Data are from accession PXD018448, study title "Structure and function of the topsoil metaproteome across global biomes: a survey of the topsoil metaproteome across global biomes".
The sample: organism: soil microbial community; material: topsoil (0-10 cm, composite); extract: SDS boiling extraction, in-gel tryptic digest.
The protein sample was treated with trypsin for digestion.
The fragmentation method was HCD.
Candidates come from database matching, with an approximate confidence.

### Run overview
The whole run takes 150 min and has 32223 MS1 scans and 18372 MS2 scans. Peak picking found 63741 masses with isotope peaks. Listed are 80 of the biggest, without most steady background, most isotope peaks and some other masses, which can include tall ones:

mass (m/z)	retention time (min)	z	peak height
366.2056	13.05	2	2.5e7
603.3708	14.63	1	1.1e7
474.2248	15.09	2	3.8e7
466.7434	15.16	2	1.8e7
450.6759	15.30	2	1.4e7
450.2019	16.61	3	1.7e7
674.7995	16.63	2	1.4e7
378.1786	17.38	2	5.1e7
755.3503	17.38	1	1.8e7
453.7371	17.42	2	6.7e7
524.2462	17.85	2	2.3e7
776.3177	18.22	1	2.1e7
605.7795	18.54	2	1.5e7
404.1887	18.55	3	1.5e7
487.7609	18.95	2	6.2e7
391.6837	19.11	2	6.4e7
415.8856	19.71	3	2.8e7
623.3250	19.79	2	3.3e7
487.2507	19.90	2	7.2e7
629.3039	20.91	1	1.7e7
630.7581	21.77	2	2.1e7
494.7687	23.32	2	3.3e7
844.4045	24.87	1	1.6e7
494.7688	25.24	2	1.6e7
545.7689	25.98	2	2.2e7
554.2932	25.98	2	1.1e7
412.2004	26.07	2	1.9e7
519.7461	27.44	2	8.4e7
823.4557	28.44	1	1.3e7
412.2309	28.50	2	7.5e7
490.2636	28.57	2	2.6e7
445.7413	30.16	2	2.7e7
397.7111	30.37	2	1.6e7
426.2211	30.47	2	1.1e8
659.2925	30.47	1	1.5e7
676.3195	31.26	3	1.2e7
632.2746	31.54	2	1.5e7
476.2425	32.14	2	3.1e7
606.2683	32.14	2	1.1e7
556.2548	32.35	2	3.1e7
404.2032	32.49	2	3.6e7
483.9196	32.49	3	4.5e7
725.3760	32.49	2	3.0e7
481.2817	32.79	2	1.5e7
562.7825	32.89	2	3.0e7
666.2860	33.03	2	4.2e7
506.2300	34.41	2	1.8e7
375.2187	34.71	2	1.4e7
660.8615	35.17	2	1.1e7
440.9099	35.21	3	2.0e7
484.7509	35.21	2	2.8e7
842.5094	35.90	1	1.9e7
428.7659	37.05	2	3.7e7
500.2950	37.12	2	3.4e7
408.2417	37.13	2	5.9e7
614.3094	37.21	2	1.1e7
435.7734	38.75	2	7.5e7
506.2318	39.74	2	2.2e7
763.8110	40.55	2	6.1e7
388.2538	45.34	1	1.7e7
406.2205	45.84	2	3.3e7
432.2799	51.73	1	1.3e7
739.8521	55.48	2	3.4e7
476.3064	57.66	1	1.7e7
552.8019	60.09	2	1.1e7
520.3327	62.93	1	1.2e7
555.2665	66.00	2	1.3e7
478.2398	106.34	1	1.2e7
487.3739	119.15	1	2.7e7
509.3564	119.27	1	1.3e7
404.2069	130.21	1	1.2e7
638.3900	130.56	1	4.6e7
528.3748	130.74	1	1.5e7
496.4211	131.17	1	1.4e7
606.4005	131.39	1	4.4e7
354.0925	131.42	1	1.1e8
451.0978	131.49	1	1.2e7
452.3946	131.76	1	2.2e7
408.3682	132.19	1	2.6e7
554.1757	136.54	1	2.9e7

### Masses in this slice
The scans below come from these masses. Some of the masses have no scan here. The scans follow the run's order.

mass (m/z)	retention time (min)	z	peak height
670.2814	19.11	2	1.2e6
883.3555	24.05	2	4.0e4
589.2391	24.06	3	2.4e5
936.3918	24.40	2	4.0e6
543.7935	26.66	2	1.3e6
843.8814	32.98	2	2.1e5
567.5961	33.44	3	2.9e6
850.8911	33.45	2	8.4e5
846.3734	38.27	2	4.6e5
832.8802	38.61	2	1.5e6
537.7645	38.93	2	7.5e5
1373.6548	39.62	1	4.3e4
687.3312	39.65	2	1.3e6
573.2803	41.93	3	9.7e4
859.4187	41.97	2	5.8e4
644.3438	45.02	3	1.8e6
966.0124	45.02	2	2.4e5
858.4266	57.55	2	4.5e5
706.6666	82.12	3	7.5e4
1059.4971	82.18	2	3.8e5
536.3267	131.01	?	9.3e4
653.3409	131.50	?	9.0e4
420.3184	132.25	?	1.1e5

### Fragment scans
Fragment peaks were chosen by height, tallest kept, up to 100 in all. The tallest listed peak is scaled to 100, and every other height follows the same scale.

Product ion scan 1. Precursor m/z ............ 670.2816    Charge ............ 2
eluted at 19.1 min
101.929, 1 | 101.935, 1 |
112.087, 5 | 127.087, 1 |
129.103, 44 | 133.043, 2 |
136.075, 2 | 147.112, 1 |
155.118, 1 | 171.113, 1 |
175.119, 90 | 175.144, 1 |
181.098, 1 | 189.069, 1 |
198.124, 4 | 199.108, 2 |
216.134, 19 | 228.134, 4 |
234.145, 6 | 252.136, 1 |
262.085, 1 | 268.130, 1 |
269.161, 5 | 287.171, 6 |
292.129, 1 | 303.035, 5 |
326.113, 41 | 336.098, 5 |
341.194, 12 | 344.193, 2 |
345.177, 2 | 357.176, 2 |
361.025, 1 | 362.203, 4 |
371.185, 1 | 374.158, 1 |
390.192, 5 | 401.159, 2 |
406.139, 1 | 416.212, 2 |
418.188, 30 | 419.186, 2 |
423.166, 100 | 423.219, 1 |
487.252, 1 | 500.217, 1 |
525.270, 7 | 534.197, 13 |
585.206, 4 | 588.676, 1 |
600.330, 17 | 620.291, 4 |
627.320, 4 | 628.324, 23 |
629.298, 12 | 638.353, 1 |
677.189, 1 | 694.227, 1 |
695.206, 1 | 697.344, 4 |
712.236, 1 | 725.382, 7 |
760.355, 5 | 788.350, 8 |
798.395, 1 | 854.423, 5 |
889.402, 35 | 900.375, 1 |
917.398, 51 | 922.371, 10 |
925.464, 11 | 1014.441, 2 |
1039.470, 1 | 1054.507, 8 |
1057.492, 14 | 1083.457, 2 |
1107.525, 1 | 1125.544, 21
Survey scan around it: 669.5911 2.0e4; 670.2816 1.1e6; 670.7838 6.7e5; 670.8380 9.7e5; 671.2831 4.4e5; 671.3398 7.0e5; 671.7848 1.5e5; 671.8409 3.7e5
Proposed peptide: C[Carbamidomethyl]TRPIC[Carbamidomethyl]EPC[Trioxidation]R
Probability: 90%
Annotated peaks: y1+ at 175.119; y2+ at 326.113; y3+ at 423.166; y5+ at 712.236; y7+ at 922.371; b2+ at 262.085; b3+ at 418.188; b5+ at 628.324; b6+ at 788.350; b7+ at 917.398; b8+ at 1014.441; y3-NH3+ at 406.139; y4-H2O+ at 534.197; y5-H2O+ at 694.227; y5-NH3+ at 695.206; b3-NH3+ at 401.159; b7-NH3+ at 900.375; a1+ at 133.043; a3+ at 390.192; a5+ at 600.330; a6+ at 760.355; a7+ at 889.402; int PIC[Carbamidomethyl]E at 500.217; immonium R-NH3 at 112.087

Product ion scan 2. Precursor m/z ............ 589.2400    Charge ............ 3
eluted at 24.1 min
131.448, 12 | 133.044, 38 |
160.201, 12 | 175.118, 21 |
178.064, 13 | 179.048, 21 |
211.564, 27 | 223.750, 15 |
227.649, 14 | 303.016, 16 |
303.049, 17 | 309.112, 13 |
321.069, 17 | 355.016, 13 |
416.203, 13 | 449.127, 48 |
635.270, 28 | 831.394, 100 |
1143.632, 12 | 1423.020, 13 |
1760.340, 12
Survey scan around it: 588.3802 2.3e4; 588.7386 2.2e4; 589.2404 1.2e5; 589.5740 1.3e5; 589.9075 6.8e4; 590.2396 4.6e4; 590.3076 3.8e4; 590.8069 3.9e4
Proposed peptide: C[Carbamidomethyl]C[Carbamidomethyl]QPASC[Carbamidomethyl]APVYC[Carbamidomethyl]HR
Probability: 90%
Annotated peaks: y1+ at 175.118; y4+ at 635.270; y6+ at 831.394; y6++ at 416.203; b2+ at 321.069; b3+ at 449.127; a1+ at 133.044

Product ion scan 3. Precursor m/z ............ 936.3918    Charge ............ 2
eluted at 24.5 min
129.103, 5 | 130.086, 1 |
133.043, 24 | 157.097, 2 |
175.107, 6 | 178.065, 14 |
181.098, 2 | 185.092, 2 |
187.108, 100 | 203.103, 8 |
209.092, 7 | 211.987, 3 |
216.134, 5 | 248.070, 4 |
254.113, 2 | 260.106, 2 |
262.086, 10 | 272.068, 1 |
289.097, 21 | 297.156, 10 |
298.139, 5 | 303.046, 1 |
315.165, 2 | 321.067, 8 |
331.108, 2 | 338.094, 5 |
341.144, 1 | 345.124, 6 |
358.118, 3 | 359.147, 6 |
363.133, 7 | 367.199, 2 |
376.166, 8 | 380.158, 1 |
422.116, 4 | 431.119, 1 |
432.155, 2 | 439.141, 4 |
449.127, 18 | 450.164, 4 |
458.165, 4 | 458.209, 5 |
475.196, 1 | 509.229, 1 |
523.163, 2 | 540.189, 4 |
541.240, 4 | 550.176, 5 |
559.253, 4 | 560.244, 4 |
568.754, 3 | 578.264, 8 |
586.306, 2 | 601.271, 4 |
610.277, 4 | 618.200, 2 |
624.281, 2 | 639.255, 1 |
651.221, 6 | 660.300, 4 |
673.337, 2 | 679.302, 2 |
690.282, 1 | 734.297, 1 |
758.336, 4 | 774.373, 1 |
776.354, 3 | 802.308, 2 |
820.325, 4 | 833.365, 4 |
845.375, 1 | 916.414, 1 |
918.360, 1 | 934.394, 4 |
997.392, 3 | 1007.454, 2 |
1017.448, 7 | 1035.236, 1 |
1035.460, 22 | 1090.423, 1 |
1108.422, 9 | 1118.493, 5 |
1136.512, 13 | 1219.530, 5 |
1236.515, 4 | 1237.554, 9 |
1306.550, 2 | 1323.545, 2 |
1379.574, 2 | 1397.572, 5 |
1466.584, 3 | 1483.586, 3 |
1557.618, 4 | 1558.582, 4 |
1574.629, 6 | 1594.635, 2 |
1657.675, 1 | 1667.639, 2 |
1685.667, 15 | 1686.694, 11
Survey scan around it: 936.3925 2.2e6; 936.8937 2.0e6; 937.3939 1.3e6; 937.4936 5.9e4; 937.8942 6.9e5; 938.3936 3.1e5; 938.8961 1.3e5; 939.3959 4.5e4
Proposed peptide: TTC[Carbamidomethyl]SKPTC[Carbamidomethyl]VTTC[Carbamidomethyl]C[Carbamidomethyl]QPA
Probability: 99%
Annotated peaks: y2+ at 187.108; y3+ at 315.165; y4+ at 475.196; b2+ at 203.103; b3+ at 363.133; b4+ at 450.164; b5+ at 578.264; b7+ at 776.354; b9+ at 1035.460; b10+ at 1136.512; b10++ at 568.754; b11+ at 1237.554; b12+ at 1397.572; b13+ at 1557.618; b14+ at 1685.667; y3-H2O+ at 297.156; y3-NH3+ at 298.139; y4-NH3+ at 458.165; y5-NH3+ at 618.200; b2-H2O+ at 185.092; b3-H2O+ at 345.124; b4-H2O+ at 432.155; b5-H2O+ at 560.244; b7-H2O+ at 758.336; b9-H2O+ at 1017.448; b9-H2O++ at 509.229; b10-H2O+ at 1118.493; b11-H2O+ at 1219.530; b11-H2O++ at 610.277; b12-H2O+ at 1379.574; b12-H2O++ at 690.282; b14-H2O+ at 1667.639; a2+ at 175.107; a14+ at 1657.675; int SK at 216.134; int C[Carbamidomethyl]S at 248.070; int C[Carbamidomethyl]V at 260.106; int TC[Carbamidomethyl] at 262.086; int C[Carbamidomethyl]Q at 289.097; int C[Carbamidomethyl]C[Carbamidomethyl] at 321.067; int C[Carbamidomethyl]SK at 376.166; int TC[Carbamidomethyl]C[Carbamidomethyl] at 422.116; int C[Carbamidomethyl]C[Carbamidomethyl]Q at 449.127; int PTC[Carbamidomethyl]V at 458.209; int TTC[Carbamidomethyl]C[Carbamidomethyl] at 523.163; int TC[Carbamidomethyl]C[Carbamidomethyl]Q at 550.176; int PTC[Carbamidomethyl]VT at 559.253; int PTC[Carbamidomethyl]VTT at 660.300; immonium C(cam) at 133.043

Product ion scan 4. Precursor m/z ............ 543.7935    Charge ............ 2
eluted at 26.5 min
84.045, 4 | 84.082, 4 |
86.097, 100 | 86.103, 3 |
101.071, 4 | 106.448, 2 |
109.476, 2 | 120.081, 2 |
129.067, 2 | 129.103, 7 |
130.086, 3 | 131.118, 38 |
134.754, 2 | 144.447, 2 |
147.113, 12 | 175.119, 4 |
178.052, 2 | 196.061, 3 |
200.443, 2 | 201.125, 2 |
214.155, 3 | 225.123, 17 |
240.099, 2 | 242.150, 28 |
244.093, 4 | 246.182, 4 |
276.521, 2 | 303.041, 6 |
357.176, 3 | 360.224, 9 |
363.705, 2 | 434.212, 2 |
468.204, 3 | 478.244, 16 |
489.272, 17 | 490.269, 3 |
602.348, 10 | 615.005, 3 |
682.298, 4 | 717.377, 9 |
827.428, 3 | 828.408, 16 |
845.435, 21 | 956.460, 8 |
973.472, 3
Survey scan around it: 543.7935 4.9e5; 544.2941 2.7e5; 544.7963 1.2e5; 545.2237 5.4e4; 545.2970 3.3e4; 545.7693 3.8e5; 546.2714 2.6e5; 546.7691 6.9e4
Proposed peptide: LQQDIENVK
Probability: 99%
Annotated peaks: y1+ at 147.113; y2+ at 246.182; y3+ at 360.224; y4+ at 489.272; y5+ at 602.348; y6+ at 717.377; y7+ at 845.435; b2+ at 242.150; y1-H2O+ at 129.103; y1-NH3+ at 130.086; y7-H2O+ at 827.428; y7-NH3+ at 828.408; y8-NH3+ at 956.460; y8-H2O++ at 478.244; b2-NH3+ at 225.123; b4-NH3+ at 468.204; a2+ at 214.155; int QD at 244.093; int QDI at 357.176; immonium E-H2O at 84.045; immonium K-NH3 at 84.082; immonium L/I at 86.097; immonium Q at 101.071

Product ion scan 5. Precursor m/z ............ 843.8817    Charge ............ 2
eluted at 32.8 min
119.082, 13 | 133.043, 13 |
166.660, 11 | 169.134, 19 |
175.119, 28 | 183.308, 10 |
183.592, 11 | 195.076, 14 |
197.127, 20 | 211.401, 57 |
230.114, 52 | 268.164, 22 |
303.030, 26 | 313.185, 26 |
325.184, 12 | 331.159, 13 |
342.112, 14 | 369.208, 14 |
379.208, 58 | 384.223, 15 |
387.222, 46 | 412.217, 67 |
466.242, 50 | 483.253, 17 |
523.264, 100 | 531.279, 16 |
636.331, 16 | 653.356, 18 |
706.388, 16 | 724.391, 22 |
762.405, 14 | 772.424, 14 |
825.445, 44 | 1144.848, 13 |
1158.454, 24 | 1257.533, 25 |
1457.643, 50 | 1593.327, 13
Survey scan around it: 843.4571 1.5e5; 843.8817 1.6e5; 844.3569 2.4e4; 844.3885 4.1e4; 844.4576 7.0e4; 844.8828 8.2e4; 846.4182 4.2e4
Proposed peptide: TQTVVSRPC[Carbamidomethyl]QTSC[Carbamidomethyl]Y
Probability: 90%
Annotated peaks: y2+ at 342.112; y9+ at 1158.454; y10+ at 1257.533; y12+ at 1457.643; b2+ at 230.114; b3+ at 331.159; b7+ at 772.424; b4-H2O+ at 412.217; int TVVS at 387.222; immonium C(cam) at 133.043

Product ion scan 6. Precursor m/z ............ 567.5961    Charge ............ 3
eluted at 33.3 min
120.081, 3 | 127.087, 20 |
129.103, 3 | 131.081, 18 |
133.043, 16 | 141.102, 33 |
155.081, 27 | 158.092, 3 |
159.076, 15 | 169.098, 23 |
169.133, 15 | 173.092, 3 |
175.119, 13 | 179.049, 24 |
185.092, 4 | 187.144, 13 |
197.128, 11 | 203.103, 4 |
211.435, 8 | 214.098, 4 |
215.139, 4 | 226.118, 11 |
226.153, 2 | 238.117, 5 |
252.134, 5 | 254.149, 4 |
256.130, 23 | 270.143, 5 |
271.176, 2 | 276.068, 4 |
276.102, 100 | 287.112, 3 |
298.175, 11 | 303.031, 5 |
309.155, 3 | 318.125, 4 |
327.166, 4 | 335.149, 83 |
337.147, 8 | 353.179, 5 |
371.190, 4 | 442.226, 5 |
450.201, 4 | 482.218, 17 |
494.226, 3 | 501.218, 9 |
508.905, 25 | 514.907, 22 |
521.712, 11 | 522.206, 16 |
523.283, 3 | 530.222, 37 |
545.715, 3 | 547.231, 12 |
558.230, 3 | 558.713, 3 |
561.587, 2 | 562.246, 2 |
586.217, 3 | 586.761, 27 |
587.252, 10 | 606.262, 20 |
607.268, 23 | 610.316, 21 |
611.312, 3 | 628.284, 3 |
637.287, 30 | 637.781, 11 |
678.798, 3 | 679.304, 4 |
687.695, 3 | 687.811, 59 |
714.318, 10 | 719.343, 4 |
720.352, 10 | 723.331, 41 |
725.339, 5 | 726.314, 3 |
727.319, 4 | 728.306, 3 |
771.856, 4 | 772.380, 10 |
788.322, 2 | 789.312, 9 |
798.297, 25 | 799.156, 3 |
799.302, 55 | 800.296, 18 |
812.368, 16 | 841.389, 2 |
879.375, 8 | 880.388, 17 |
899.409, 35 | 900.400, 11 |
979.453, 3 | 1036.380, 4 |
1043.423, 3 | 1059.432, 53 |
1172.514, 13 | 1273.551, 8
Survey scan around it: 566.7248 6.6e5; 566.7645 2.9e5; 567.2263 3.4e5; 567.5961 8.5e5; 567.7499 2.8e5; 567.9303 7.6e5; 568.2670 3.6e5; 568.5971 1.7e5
Proposed peptide: TGPATTIC[Carbamidomethyl]SSDKFC[Carbamidomethyl]R
Probability: 99%
Annotated peaks: y1+ at 175.119; y2+ at 335.149; y3+ at 482.218; y4+ at 610.316; y5+ at 725.339; y6+ at 812.368; y7+ at 899.409; y7++ at 450.201; y8+ at 1059.432; y8++ at 530.222; y9+ at 1172.514; y9++ at 586.761; y10+ at 1273.551; y10++ at 637.287; y11++ at 687.811; y12++ at 723.331; y13++ at 771.856; y13+++ at 514.907; b2+ at 159.076; b3+ at 256.130; b4+ at 327.166; y1-NH3+ at 158.092; y2-NH3+ at 318.125; y8-NH3++ at 521.712; y10-H2O++ at 628.284; y11-H2O++ at 678.798; y11-NH3++ at 679.304; y12-H2O++ at 714.318; b3-H2O+ at 238.117; b4-H2O+ at 309.155; a2+ at 131.081; precursor-H2O+++ at 561.587; int GP-CO at 127.087; int PA-CO at 141.102; int GP at 155.081; int PA at 169.098; int AT at 173.092; int TT-H2O at 185.092; int TI-CO at 187.144; int TI-H2O at 197.128; int TT at 203.103; int TI at 215.139; int GPA at 226.118; int PAT-H2O at 252.134; int PAT at 270.143; int PATT at 371.190; immonium F at 120.081; immonium C(cam) at 133.043

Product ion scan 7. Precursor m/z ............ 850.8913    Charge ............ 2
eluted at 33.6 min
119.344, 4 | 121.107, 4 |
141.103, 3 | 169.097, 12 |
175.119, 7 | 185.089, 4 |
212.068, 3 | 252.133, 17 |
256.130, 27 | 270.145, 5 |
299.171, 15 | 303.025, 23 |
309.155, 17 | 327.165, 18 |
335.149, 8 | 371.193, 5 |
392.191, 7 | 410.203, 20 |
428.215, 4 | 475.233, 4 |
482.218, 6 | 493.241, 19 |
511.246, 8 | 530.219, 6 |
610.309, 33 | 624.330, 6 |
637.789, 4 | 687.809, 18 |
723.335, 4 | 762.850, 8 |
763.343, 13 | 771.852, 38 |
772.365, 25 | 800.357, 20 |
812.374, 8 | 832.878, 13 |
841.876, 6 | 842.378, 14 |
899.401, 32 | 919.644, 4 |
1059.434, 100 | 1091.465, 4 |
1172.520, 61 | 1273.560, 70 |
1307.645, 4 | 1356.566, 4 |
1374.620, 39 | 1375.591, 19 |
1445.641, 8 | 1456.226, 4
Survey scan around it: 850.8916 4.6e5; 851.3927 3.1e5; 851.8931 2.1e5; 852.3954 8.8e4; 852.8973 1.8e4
The same neutral mass as scan 6, at another charge and at about the same time. The peaks in common include scan 6's y7+, y8+, y8++, y9+, y10+, y11++, y12++ and y13++.
Proposed peptide: TGPATTIC[Carbamidomethyl]SSDKFC[Carbamidomethyl]R
Probability: 99%
Annotated peaks: y1+ at 175.119; y2+ at 335.149; y3+ at 482.218; y4+ at 610.309; y6+ at 812.374; y7+ at 899.401; y8+ at 1059.434; y8++ at 530.219; y9+ at 1172.520; y10+ at 1273.560; y11+ at 1374.620; y11++ at 687.809; y12+ at 1445.641; y12++ at 723.335; y13++ at 771.852; y14++ at 800.357; b3+ at 256.130; b4+ at 327.165; b5+ at 428.215; b11+ at 1091.465; y13-H2O++ at 762.850; y13-NH3++ at 763.343; b4-H2O+ at 309.155; b5-H2O+ at 410.203; b6-H2O+ at 511.246; b7-H2O+ at 624.330; a4+ at 299.171; precursor-H2O++ at 841.876; precursor-NH3++ at 842.378; int PA-CO at 141.103; int PA at 169.097; int PAT-H2O at 252.133; int PAT at 270.145; int PATT at 371.193

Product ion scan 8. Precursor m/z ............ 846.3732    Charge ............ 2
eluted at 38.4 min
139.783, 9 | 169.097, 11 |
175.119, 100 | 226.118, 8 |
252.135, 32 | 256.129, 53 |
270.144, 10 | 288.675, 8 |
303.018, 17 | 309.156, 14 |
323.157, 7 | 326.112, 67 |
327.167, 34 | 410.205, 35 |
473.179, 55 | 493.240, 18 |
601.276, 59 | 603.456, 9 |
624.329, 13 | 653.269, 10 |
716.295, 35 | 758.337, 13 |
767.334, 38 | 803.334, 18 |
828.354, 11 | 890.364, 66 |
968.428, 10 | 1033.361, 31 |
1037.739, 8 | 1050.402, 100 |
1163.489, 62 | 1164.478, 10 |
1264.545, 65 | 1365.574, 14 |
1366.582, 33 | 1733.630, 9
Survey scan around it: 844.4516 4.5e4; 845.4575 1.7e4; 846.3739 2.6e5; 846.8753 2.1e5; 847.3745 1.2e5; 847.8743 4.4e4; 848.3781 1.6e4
Against scan 6, this peptide measures about 9.03 Da lighter. The peaks in common include that scan's b3+, b4+ and y1+. Shifted by that mass: that scan's y2+ to 326.112, y3+ to 473.179, y4+ to 601.276, y5+ to 716.295, y6+ to 803.334.
Proposed peptide: TGPATTIC[Carbamidomethyl]SSDKFC[Trioxidation]R
Probability: 90%
Annotated peaks: y1+ at 175.119; y2+ at 326.112; y3+ at 473.179; y4+ at 601.276; y5+ at 716.295; y6+ at 803.334; y7+ at 890.364; y8+ at 1050.402; y9+ at 1163.489; y10+ at 1264.545; y11+ at 1365.574; y13++ at 767.334; b3+ at 256.129; b4+ at 327.167; y8-NH3+ at 1033.361; y13-H2O++ at 758.337; b4-H2O+ at 309.156; b5-H2O+ at 410.205; b7-H2O+ at 624.329; int PA at 169.097; int GPA at 226.118; int PAT-H2O at 252.135; int PAT at 270.144

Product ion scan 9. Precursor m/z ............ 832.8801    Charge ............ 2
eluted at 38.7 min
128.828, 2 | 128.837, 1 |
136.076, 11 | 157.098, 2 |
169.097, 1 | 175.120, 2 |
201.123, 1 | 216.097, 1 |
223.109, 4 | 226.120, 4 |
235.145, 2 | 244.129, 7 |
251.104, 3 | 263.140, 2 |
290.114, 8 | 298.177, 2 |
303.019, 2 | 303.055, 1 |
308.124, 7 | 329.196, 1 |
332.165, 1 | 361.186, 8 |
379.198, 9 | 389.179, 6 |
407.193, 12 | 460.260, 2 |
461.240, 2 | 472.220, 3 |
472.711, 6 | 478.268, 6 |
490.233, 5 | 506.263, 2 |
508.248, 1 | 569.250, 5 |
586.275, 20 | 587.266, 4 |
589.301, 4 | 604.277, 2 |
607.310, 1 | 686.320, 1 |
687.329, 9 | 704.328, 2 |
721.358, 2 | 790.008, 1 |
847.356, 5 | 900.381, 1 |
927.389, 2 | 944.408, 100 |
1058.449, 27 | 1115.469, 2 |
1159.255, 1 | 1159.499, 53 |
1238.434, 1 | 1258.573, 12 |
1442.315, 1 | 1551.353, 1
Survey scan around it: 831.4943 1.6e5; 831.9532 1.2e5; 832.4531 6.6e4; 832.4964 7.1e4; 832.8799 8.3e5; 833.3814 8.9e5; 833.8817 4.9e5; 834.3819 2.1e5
Proposed peptide: VGSYVTNPC[Carbamidomethyl]TPC[Carbamidomethyl]GPR
Probability: 99%
Annotated peaks: y1+ at 175.120; y3+ at 329.196; y5+ at 586.275; y6+ at 687.329; y7+ at 847.356; y8+ at 944.408; y8++ at 472.711; y9+ at 1058.449; y10+ at 1159.499; y11+ at 1258.573; b2+ at 157.098; b3+ at 244.129; b4+ at 407.193; b5+ at 506.263; b6+ at 607.310; b7+ at 721.358; y5-NH3+ at 569.250; y8-NH3+ at 927.389; b3-H2O+ at 226.120; b4-H2O+ at 389.179; b6-H2O+ at 589.301; b7-NH3+ at 704.328; a4+ at 379.198; a5+ at 478.268; int VT at 201.123; int TN at 216.097; int SY-CO at 223.109; int YV-CO at 235.145; int SY at 251.104; int YV at 263.140; int GSY-H2O at 290.114; int GSY at 308.124; immonium Y at 136.076

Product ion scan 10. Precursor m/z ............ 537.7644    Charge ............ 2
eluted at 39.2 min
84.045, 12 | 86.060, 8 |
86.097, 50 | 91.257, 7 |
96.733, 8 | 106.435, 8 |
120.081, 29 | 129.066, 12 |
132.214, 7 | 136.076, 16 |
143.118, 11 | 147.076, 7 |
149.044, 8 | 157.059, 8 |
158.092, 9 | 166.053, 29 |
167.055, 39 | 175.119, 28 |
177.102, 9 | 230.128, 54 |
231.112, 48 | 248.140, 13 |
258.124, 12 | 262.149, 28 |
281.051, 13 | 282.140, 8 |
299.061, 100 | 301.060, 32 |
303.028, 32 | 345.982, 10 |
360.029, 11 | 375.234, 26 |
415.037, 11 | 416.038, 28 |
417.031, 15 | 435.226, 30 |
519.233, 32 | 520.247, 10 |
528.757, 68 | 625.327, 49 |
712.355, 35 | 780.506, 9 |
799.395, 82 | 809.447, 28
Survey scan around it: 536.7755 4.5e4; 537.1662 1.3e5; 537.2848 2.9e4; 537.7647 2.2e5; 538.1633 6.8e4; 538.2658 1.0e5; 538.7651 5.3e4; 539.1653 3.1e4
Proposed peptide: QFSSSYLSR
Probability: 95%
Annotated peaks: y1+ at 175.119; y2+ at 262.149; y3+ at 375.234; y5+ at 625.327; y6+ at 712.355; y7+ at 799.395; y1-NH3+ at 158.092; b2-H2O+ at 258.124; a2+ at 248.140; precursor-H2O++ at 528.757; immonium Q-NH3 at 84.045; immonium L/I at 86.097; immonium F at 120.081; immonium Y at 136.076

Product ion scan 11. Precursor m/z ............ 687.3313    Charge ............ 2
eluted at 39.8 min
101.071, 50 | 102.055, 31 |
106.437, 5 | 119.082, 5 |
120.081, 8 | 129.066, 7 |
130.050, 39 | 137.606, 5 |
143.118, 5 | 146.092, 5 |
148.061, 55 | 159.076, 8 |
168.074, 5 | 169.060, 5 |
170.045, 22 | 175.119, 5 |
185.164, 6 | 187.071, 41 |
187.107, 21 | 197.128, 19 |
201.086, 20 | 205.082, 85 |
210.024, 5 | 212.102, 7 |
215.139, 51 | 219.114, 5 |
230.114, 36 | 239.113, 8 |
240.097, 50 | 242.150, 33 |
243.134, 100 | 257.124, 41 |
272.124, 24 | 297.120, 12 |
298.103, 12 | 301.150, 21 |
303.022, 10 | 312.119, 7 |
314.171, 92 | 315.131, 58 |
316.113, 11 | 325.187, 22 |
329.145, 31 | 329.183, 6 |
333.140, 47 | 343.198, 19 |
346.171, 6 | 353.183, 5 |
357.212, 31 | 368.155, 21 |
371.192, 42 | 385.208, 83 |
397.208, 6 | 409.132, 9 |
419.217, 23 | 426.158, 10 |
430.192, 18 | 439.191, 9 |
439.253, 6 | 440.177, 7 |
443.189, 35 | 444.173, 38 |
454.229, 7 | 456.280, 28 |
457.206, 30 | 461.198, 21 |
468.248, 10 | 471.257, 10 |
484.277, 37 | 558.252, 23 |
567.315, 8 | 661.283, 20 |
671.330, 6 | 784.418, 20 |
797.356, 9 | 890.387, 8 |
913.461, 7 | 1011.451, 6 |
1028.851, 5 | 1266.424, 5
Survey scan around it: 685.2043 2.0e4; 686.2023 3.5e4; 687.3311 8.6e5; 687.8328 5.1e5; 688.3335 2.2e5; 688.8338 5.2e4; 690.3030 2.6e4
Proposed peptide: LEAAVTQAEQQGE
Probability: 99%
Annotated peaks: y1+ at 148.061; y2+ at 205.082; y3+ at 333.140; y4+ at 461.198; y6+ at 661.283; y8+ at 890.387; b2+ at 243.134; b3+ at 314.171; b4+ at 385.208; b5+ at 484.277; b8+ at 784.418; b9+ at 913.461; y1-H2O+ at 130.050; y2-H2O+ at 187.071; y3-H2O+ at 315.131; y3-NH3+ at 316.113; y4-H2O+ at 443.189; y4-NH3+ at 444.173; b6-H2O+ at 567.315; a2+ at 215.139; a4+ at 357.212; a5+ at 456.280; int EA at 201.086; int TQ-H2O at 212.102; int TQ at 230.114; int AAV at 242.150; int QQ at 257.124; int EAA at 272.124; int TQA at 301.150; int QAE at 329.145; int VTQ at 329.183; int AAVT at 343.198; int EAAV at 371.192; int TQAE at 430.192; int QAEQ at 457.206; immonium Q at 101.071; immonium E at 102.055

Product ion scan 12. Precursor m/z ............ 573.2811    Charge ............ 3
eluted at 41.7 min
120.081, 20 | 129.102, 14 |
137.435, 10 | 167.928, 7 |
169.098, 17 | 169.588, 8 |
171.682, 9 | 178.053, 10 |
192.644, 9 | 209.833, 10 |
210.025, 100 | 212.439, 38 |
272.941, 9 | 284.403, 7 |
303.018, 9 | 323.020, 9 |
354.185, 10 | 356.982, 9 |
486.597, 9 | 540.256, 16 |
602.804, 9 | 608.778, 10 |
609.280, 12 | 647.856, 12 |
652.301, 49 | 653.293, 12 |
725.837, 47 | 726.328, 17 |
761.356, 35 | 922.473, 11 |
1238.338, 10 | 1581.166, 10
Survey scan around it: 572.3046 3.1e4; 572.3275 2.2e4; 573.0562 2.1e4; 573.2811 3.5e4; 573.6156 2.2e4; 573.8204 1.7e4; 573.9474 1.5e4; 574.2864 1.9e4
Proposed peptide: VPAFSC[Carbamidomethyl]VSAC[Carbamidomethyl]GPRPGR
Probability: 85%
Annotated peaks: y11++ at 608.778; y12++ at 652.301; y13++ at 725.837; y15+++ at 540.256; b7+ at 761.356; immonium F at 120.081; y11++ isotope at 609.280

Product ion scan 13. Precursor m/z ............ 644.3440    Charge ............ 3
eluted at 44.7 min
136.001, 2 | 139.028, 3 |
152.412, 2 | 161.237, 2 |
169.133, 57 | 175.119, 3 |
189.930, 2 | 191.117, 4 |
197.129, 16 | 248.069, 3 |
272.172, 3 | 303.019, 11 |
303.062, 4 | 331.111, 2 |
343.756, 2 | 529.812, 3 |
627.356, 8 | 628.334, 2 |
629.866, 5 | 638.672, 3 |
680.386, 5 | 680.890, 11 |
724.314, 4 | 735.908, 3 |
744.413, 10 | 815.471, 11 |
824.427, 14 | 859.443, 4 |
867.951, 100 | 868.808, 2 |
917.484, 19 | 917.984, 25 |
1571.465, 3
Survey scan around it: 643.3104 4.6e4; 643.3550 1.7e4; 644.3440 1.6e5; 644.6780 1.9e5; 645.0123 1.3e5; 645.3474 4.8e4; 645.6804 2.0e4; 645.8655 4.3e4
Proposed peptide: PVSC[Carbamidomethyl]QTTVSRPVTFVPR
Probability: 99%
Annotated peaks: y1+ at 175.119; y2+ at 272.172; y7+ at 815.471; y9++ at 529.812; y11++ at 629.866; y12++ at 680.386; y13++ at 744.413; y14++ at 824.427; y15++ at 867.951; y16++ at 917.484; b2+ at 197.129; y13-NH3++ at 735.908; y15-NH3++ at 859.443; a2+ at 169.133; precursor-NH3+++ at 638.672; int SC[Carbamidomethyl] at 248.069; y16++ isotope at 917.984

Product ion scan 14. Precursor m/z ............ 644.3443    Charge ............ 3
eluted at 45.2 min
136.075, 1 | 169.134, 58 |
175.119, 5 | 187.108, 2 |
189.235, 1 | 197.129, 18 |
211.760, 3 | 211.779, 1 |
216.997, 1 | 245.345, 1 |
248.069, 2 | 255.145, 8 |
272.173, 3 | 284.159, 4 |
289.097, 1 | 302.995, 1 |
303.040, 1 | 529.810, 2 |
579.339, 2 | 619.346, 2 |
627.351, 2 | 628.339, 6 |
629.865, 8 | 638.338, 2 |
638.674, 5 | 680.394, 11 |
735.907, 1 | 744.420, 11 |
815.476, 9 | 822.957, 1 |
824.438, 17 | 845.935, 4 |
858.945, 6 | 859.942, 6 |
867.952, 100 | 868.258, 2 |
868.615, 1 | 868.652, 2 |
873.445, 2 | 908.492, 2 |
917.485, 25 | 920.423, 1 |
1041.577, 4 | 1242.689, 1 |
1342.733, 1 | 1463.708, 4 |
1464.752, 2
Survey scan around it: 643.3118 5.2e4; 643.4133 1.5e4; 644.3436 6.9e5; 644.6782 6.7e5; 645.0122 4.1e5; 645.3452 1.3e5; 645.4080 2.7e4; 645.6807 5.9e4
The same precursor as scan 13. Shared peaks include that scan's y7+, y9++, y11++, y12++, y13++, y14++, y15++ and y16++.
Proposed peptide: PVSC[Carbamidomethyl]QTTVSRPVTFVPR
Probability: 99%
Annotated peaks: y1+ at 175.119; y2+ at 272.173; y5+ at 619.346; y7+ at 815.476; y9++ at 529.810; y10++ at 579.339; y11++ at 629.865; y12++ at 680.394; y13++ at 744.420; y14++ at 824.438; y15++ at 867.952; y16++ at 917.485; b2+ at 197.129; b3+ at 284.159; y2-NH3+ at 255.145; y9-NH3+ at 1041.577; y12-NH3+ at 1342.733; y13-NH3++ at 735.907; y15-H2O++ at 858.945; y16-H2O++ at 908.492; a2+ at 169.134; precursor-H2O+++ at 638.338; precursor-NH3+++ at 638.674; int VS at 187.108; int SC[Carbamidomethyl] at 248.069; int C[Carbamidomethyl]Q at 289.097

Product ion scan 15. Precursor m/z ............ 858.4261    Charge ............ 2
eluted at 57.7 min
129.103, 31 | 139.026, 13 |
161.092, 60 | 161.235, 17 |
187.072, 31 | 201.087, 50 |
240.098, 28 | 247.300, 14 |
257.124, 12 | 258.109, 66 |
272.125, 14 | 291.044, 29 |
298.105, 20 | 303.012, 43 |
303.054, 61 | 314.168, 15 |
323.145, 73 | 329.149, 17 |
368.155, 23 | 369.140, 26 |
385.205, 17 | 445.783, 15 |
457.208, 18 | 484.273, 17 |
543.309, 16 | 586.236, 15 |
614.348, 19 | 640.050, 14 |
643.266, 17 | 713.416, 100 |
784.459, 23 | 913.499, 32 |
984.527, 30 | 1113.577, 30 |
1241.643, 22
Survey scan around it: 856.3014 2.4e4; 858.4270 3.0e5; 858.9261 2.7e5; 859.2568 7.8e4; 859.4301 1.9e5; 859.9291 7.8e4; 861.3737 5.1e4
Proposed peptide: TKLEAAVAEAEQQGEAA
Probability: 99%
Annotated peaks: y2+ at 161.092; b5+ at 543.309; b6+ at 614.348; b7+ at 713.416; b8+ at 784.459; b9+ at 913.499; b10+ at 984.527; b11+ at 1113.577; b12+ at 1241.643; y3-H2O+ at 272.125; y4-H2O+ at 329.149; y5-H2O+ at 457.208; y6-NH3+ at 586.236; int GEA-H2O at 240.098; int GEA at 258.109; int LEA at 314.168; int LEAA at 385.205

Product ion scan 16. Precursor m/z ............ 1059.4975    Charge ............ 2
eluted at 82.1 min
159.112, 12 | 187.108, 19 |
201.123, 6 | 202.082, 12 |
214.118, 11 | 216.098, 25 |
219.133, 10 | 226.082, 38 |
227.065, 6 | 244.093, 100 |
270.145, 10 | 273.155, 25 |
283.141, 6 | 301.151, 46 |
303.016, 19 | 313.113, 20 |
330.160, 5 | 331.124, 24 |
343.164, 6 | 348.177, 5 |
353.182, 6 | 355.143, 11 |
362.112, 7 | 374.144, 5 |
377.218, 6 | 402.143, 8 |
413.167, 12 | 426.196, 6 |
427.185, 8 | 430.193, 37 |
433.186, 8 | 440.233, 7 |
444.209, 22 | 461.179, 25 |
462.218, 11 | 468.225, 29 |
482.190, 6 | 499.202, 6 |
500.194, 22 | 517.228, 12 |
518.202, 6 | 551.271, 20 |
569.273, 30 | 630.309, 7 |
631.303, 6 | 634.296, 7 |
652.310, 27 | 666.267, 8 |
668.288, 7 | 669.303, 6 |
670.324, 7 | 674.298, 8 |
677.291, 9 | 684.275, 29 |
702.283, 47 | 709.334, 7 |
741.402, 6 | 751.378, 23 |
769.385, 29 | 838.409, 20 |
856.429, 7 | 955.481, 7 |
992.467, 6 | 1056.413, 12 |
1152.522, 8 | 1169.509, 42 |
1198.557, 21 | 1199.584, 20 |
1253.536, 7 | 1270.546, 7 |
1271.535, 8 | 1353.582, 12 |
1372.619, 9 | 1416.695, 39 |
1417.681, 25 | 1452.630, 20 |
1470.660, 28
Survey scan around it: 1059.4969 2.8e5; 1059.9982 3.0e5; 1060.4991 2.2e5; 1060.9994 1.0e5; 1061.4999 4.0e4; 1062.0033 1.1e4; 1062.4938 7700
Proposed peptide: SGGVC[Carbamidomethyl]GPSPPC[Carbamidomethyl]ITTVSVNESL
Probability: 99%
Annotated peaks: y2+ at 219.133; y3+ at 348.177; y4+ at 462.218; y13+ at 1416.695; b3+ at 202.082; b4+ at 301.151; b5+ at 461.179; b6+ at 518.202; b8+ at 702.283; b11+ at 1056.413; b12+ at 1169.509; b13+ at 1270.546; b15+ at 1470.660; y2-H2O+ at 201.123; y3-H2O+ at 330.160; y4-H2O+ at 444.209; y6-H2O+ at 630.309; y6-NH3+ at 631.303; b4-H2O+ at 283.141; b6-H2O+ at 500.194; b8-H2O+ at 684.275; b14-H2O+ at 1353.582; a4+ at 273.155; a5+ at 433.186; int GGV at 214.118; int NES-H2O at 313.113; int NES at 331.124; int PPC[Carbamidomethyl] at 355.143; int C[Carbamidomethyl]GPS at 402.143; int SVNE at 430.193; int PPC[Carbamidomethyl]I at 468.225; int PPC[Carbamidomethyl]IT at 569.273; int PSPPC[Carbamidomethyl]I at 652.310; int PPC[Carbamidomethyl]ITT at 670.324

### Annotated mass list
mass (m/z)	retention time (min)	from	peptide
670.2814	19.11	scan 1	C[Carbamidomethyl]TRPIC[Carbamidomethyl]EPC[Trioxidation]R
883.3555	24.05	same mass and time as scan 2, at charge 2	C[Carbamidomethyl]C[Carbamidomethyl]QPASC[Carbamidomethyl]APVYC[Carbamidomethyl]HR
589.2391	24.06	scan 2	C[Carbamidomethyl]C[Carbamidomethyl]QPASC[Carbamidomethyl]APVYC[Carbamidomethyl]HR
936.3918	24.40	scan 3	TTC[Carbamidomethyl]SKPTC[Carbamidomethyl]VTTC[Carbamidomethyl]C[Carbamidomethyl]QPA
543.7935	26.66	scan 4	LQQDIENVK
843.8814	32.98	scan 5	TQTVVSRPC[Carbamidomethyl]QTSC[Carbamidomethyl]Y
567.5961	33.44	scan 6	TGPATTIC[Carbamidomethyl]SSDKFC[Carbamidomethyl]R
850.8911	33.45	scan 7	TGPATTIC[Carbamidomethyl]SSDKFC[Carbamidomethyl]R
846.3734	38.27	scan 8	TGPATTIC[Carbamidomethyl]SSDKFC[Trioxidation]R
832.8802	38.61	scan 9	VGSYVTNPC[Carbamidomethyl]TPC[Carbamidomethyl]GPR
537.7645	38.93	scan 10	QFSSSYLSR
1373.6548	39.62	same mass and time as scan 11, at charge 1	LEAAVTQAEQQGE
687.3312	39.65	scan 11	LEAAVTQAEQQGE
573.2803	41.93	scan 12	VPAFSC[Carbamidomethyl]VSAC[Carbamidomethyl]GPRPGR
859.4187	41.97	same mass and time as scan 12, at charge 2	VPAFSC[Carbamidomethyl]VSAC[Carbamidomethyl]GPRPGR
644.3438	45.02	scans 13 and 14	PVSC[Carbamidomethyl]QTTVSRPVTFVPR
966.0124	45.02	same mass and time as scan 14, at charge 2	PVSC[Carbamidomethyl]QTTVSRPVTFVPR
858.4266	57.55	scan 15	TKLEAAVAEAEQQGEAA
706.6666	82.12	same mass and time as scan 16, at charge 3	SGGVC[Carbamidomethyl]GPSPPC[Carbamidomethyl]ITTVSVNESL
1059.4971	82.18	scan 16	SGGVC[Carbamidomethyl]GPSPPC[Carbamidomethyl]ITTVSVNESL
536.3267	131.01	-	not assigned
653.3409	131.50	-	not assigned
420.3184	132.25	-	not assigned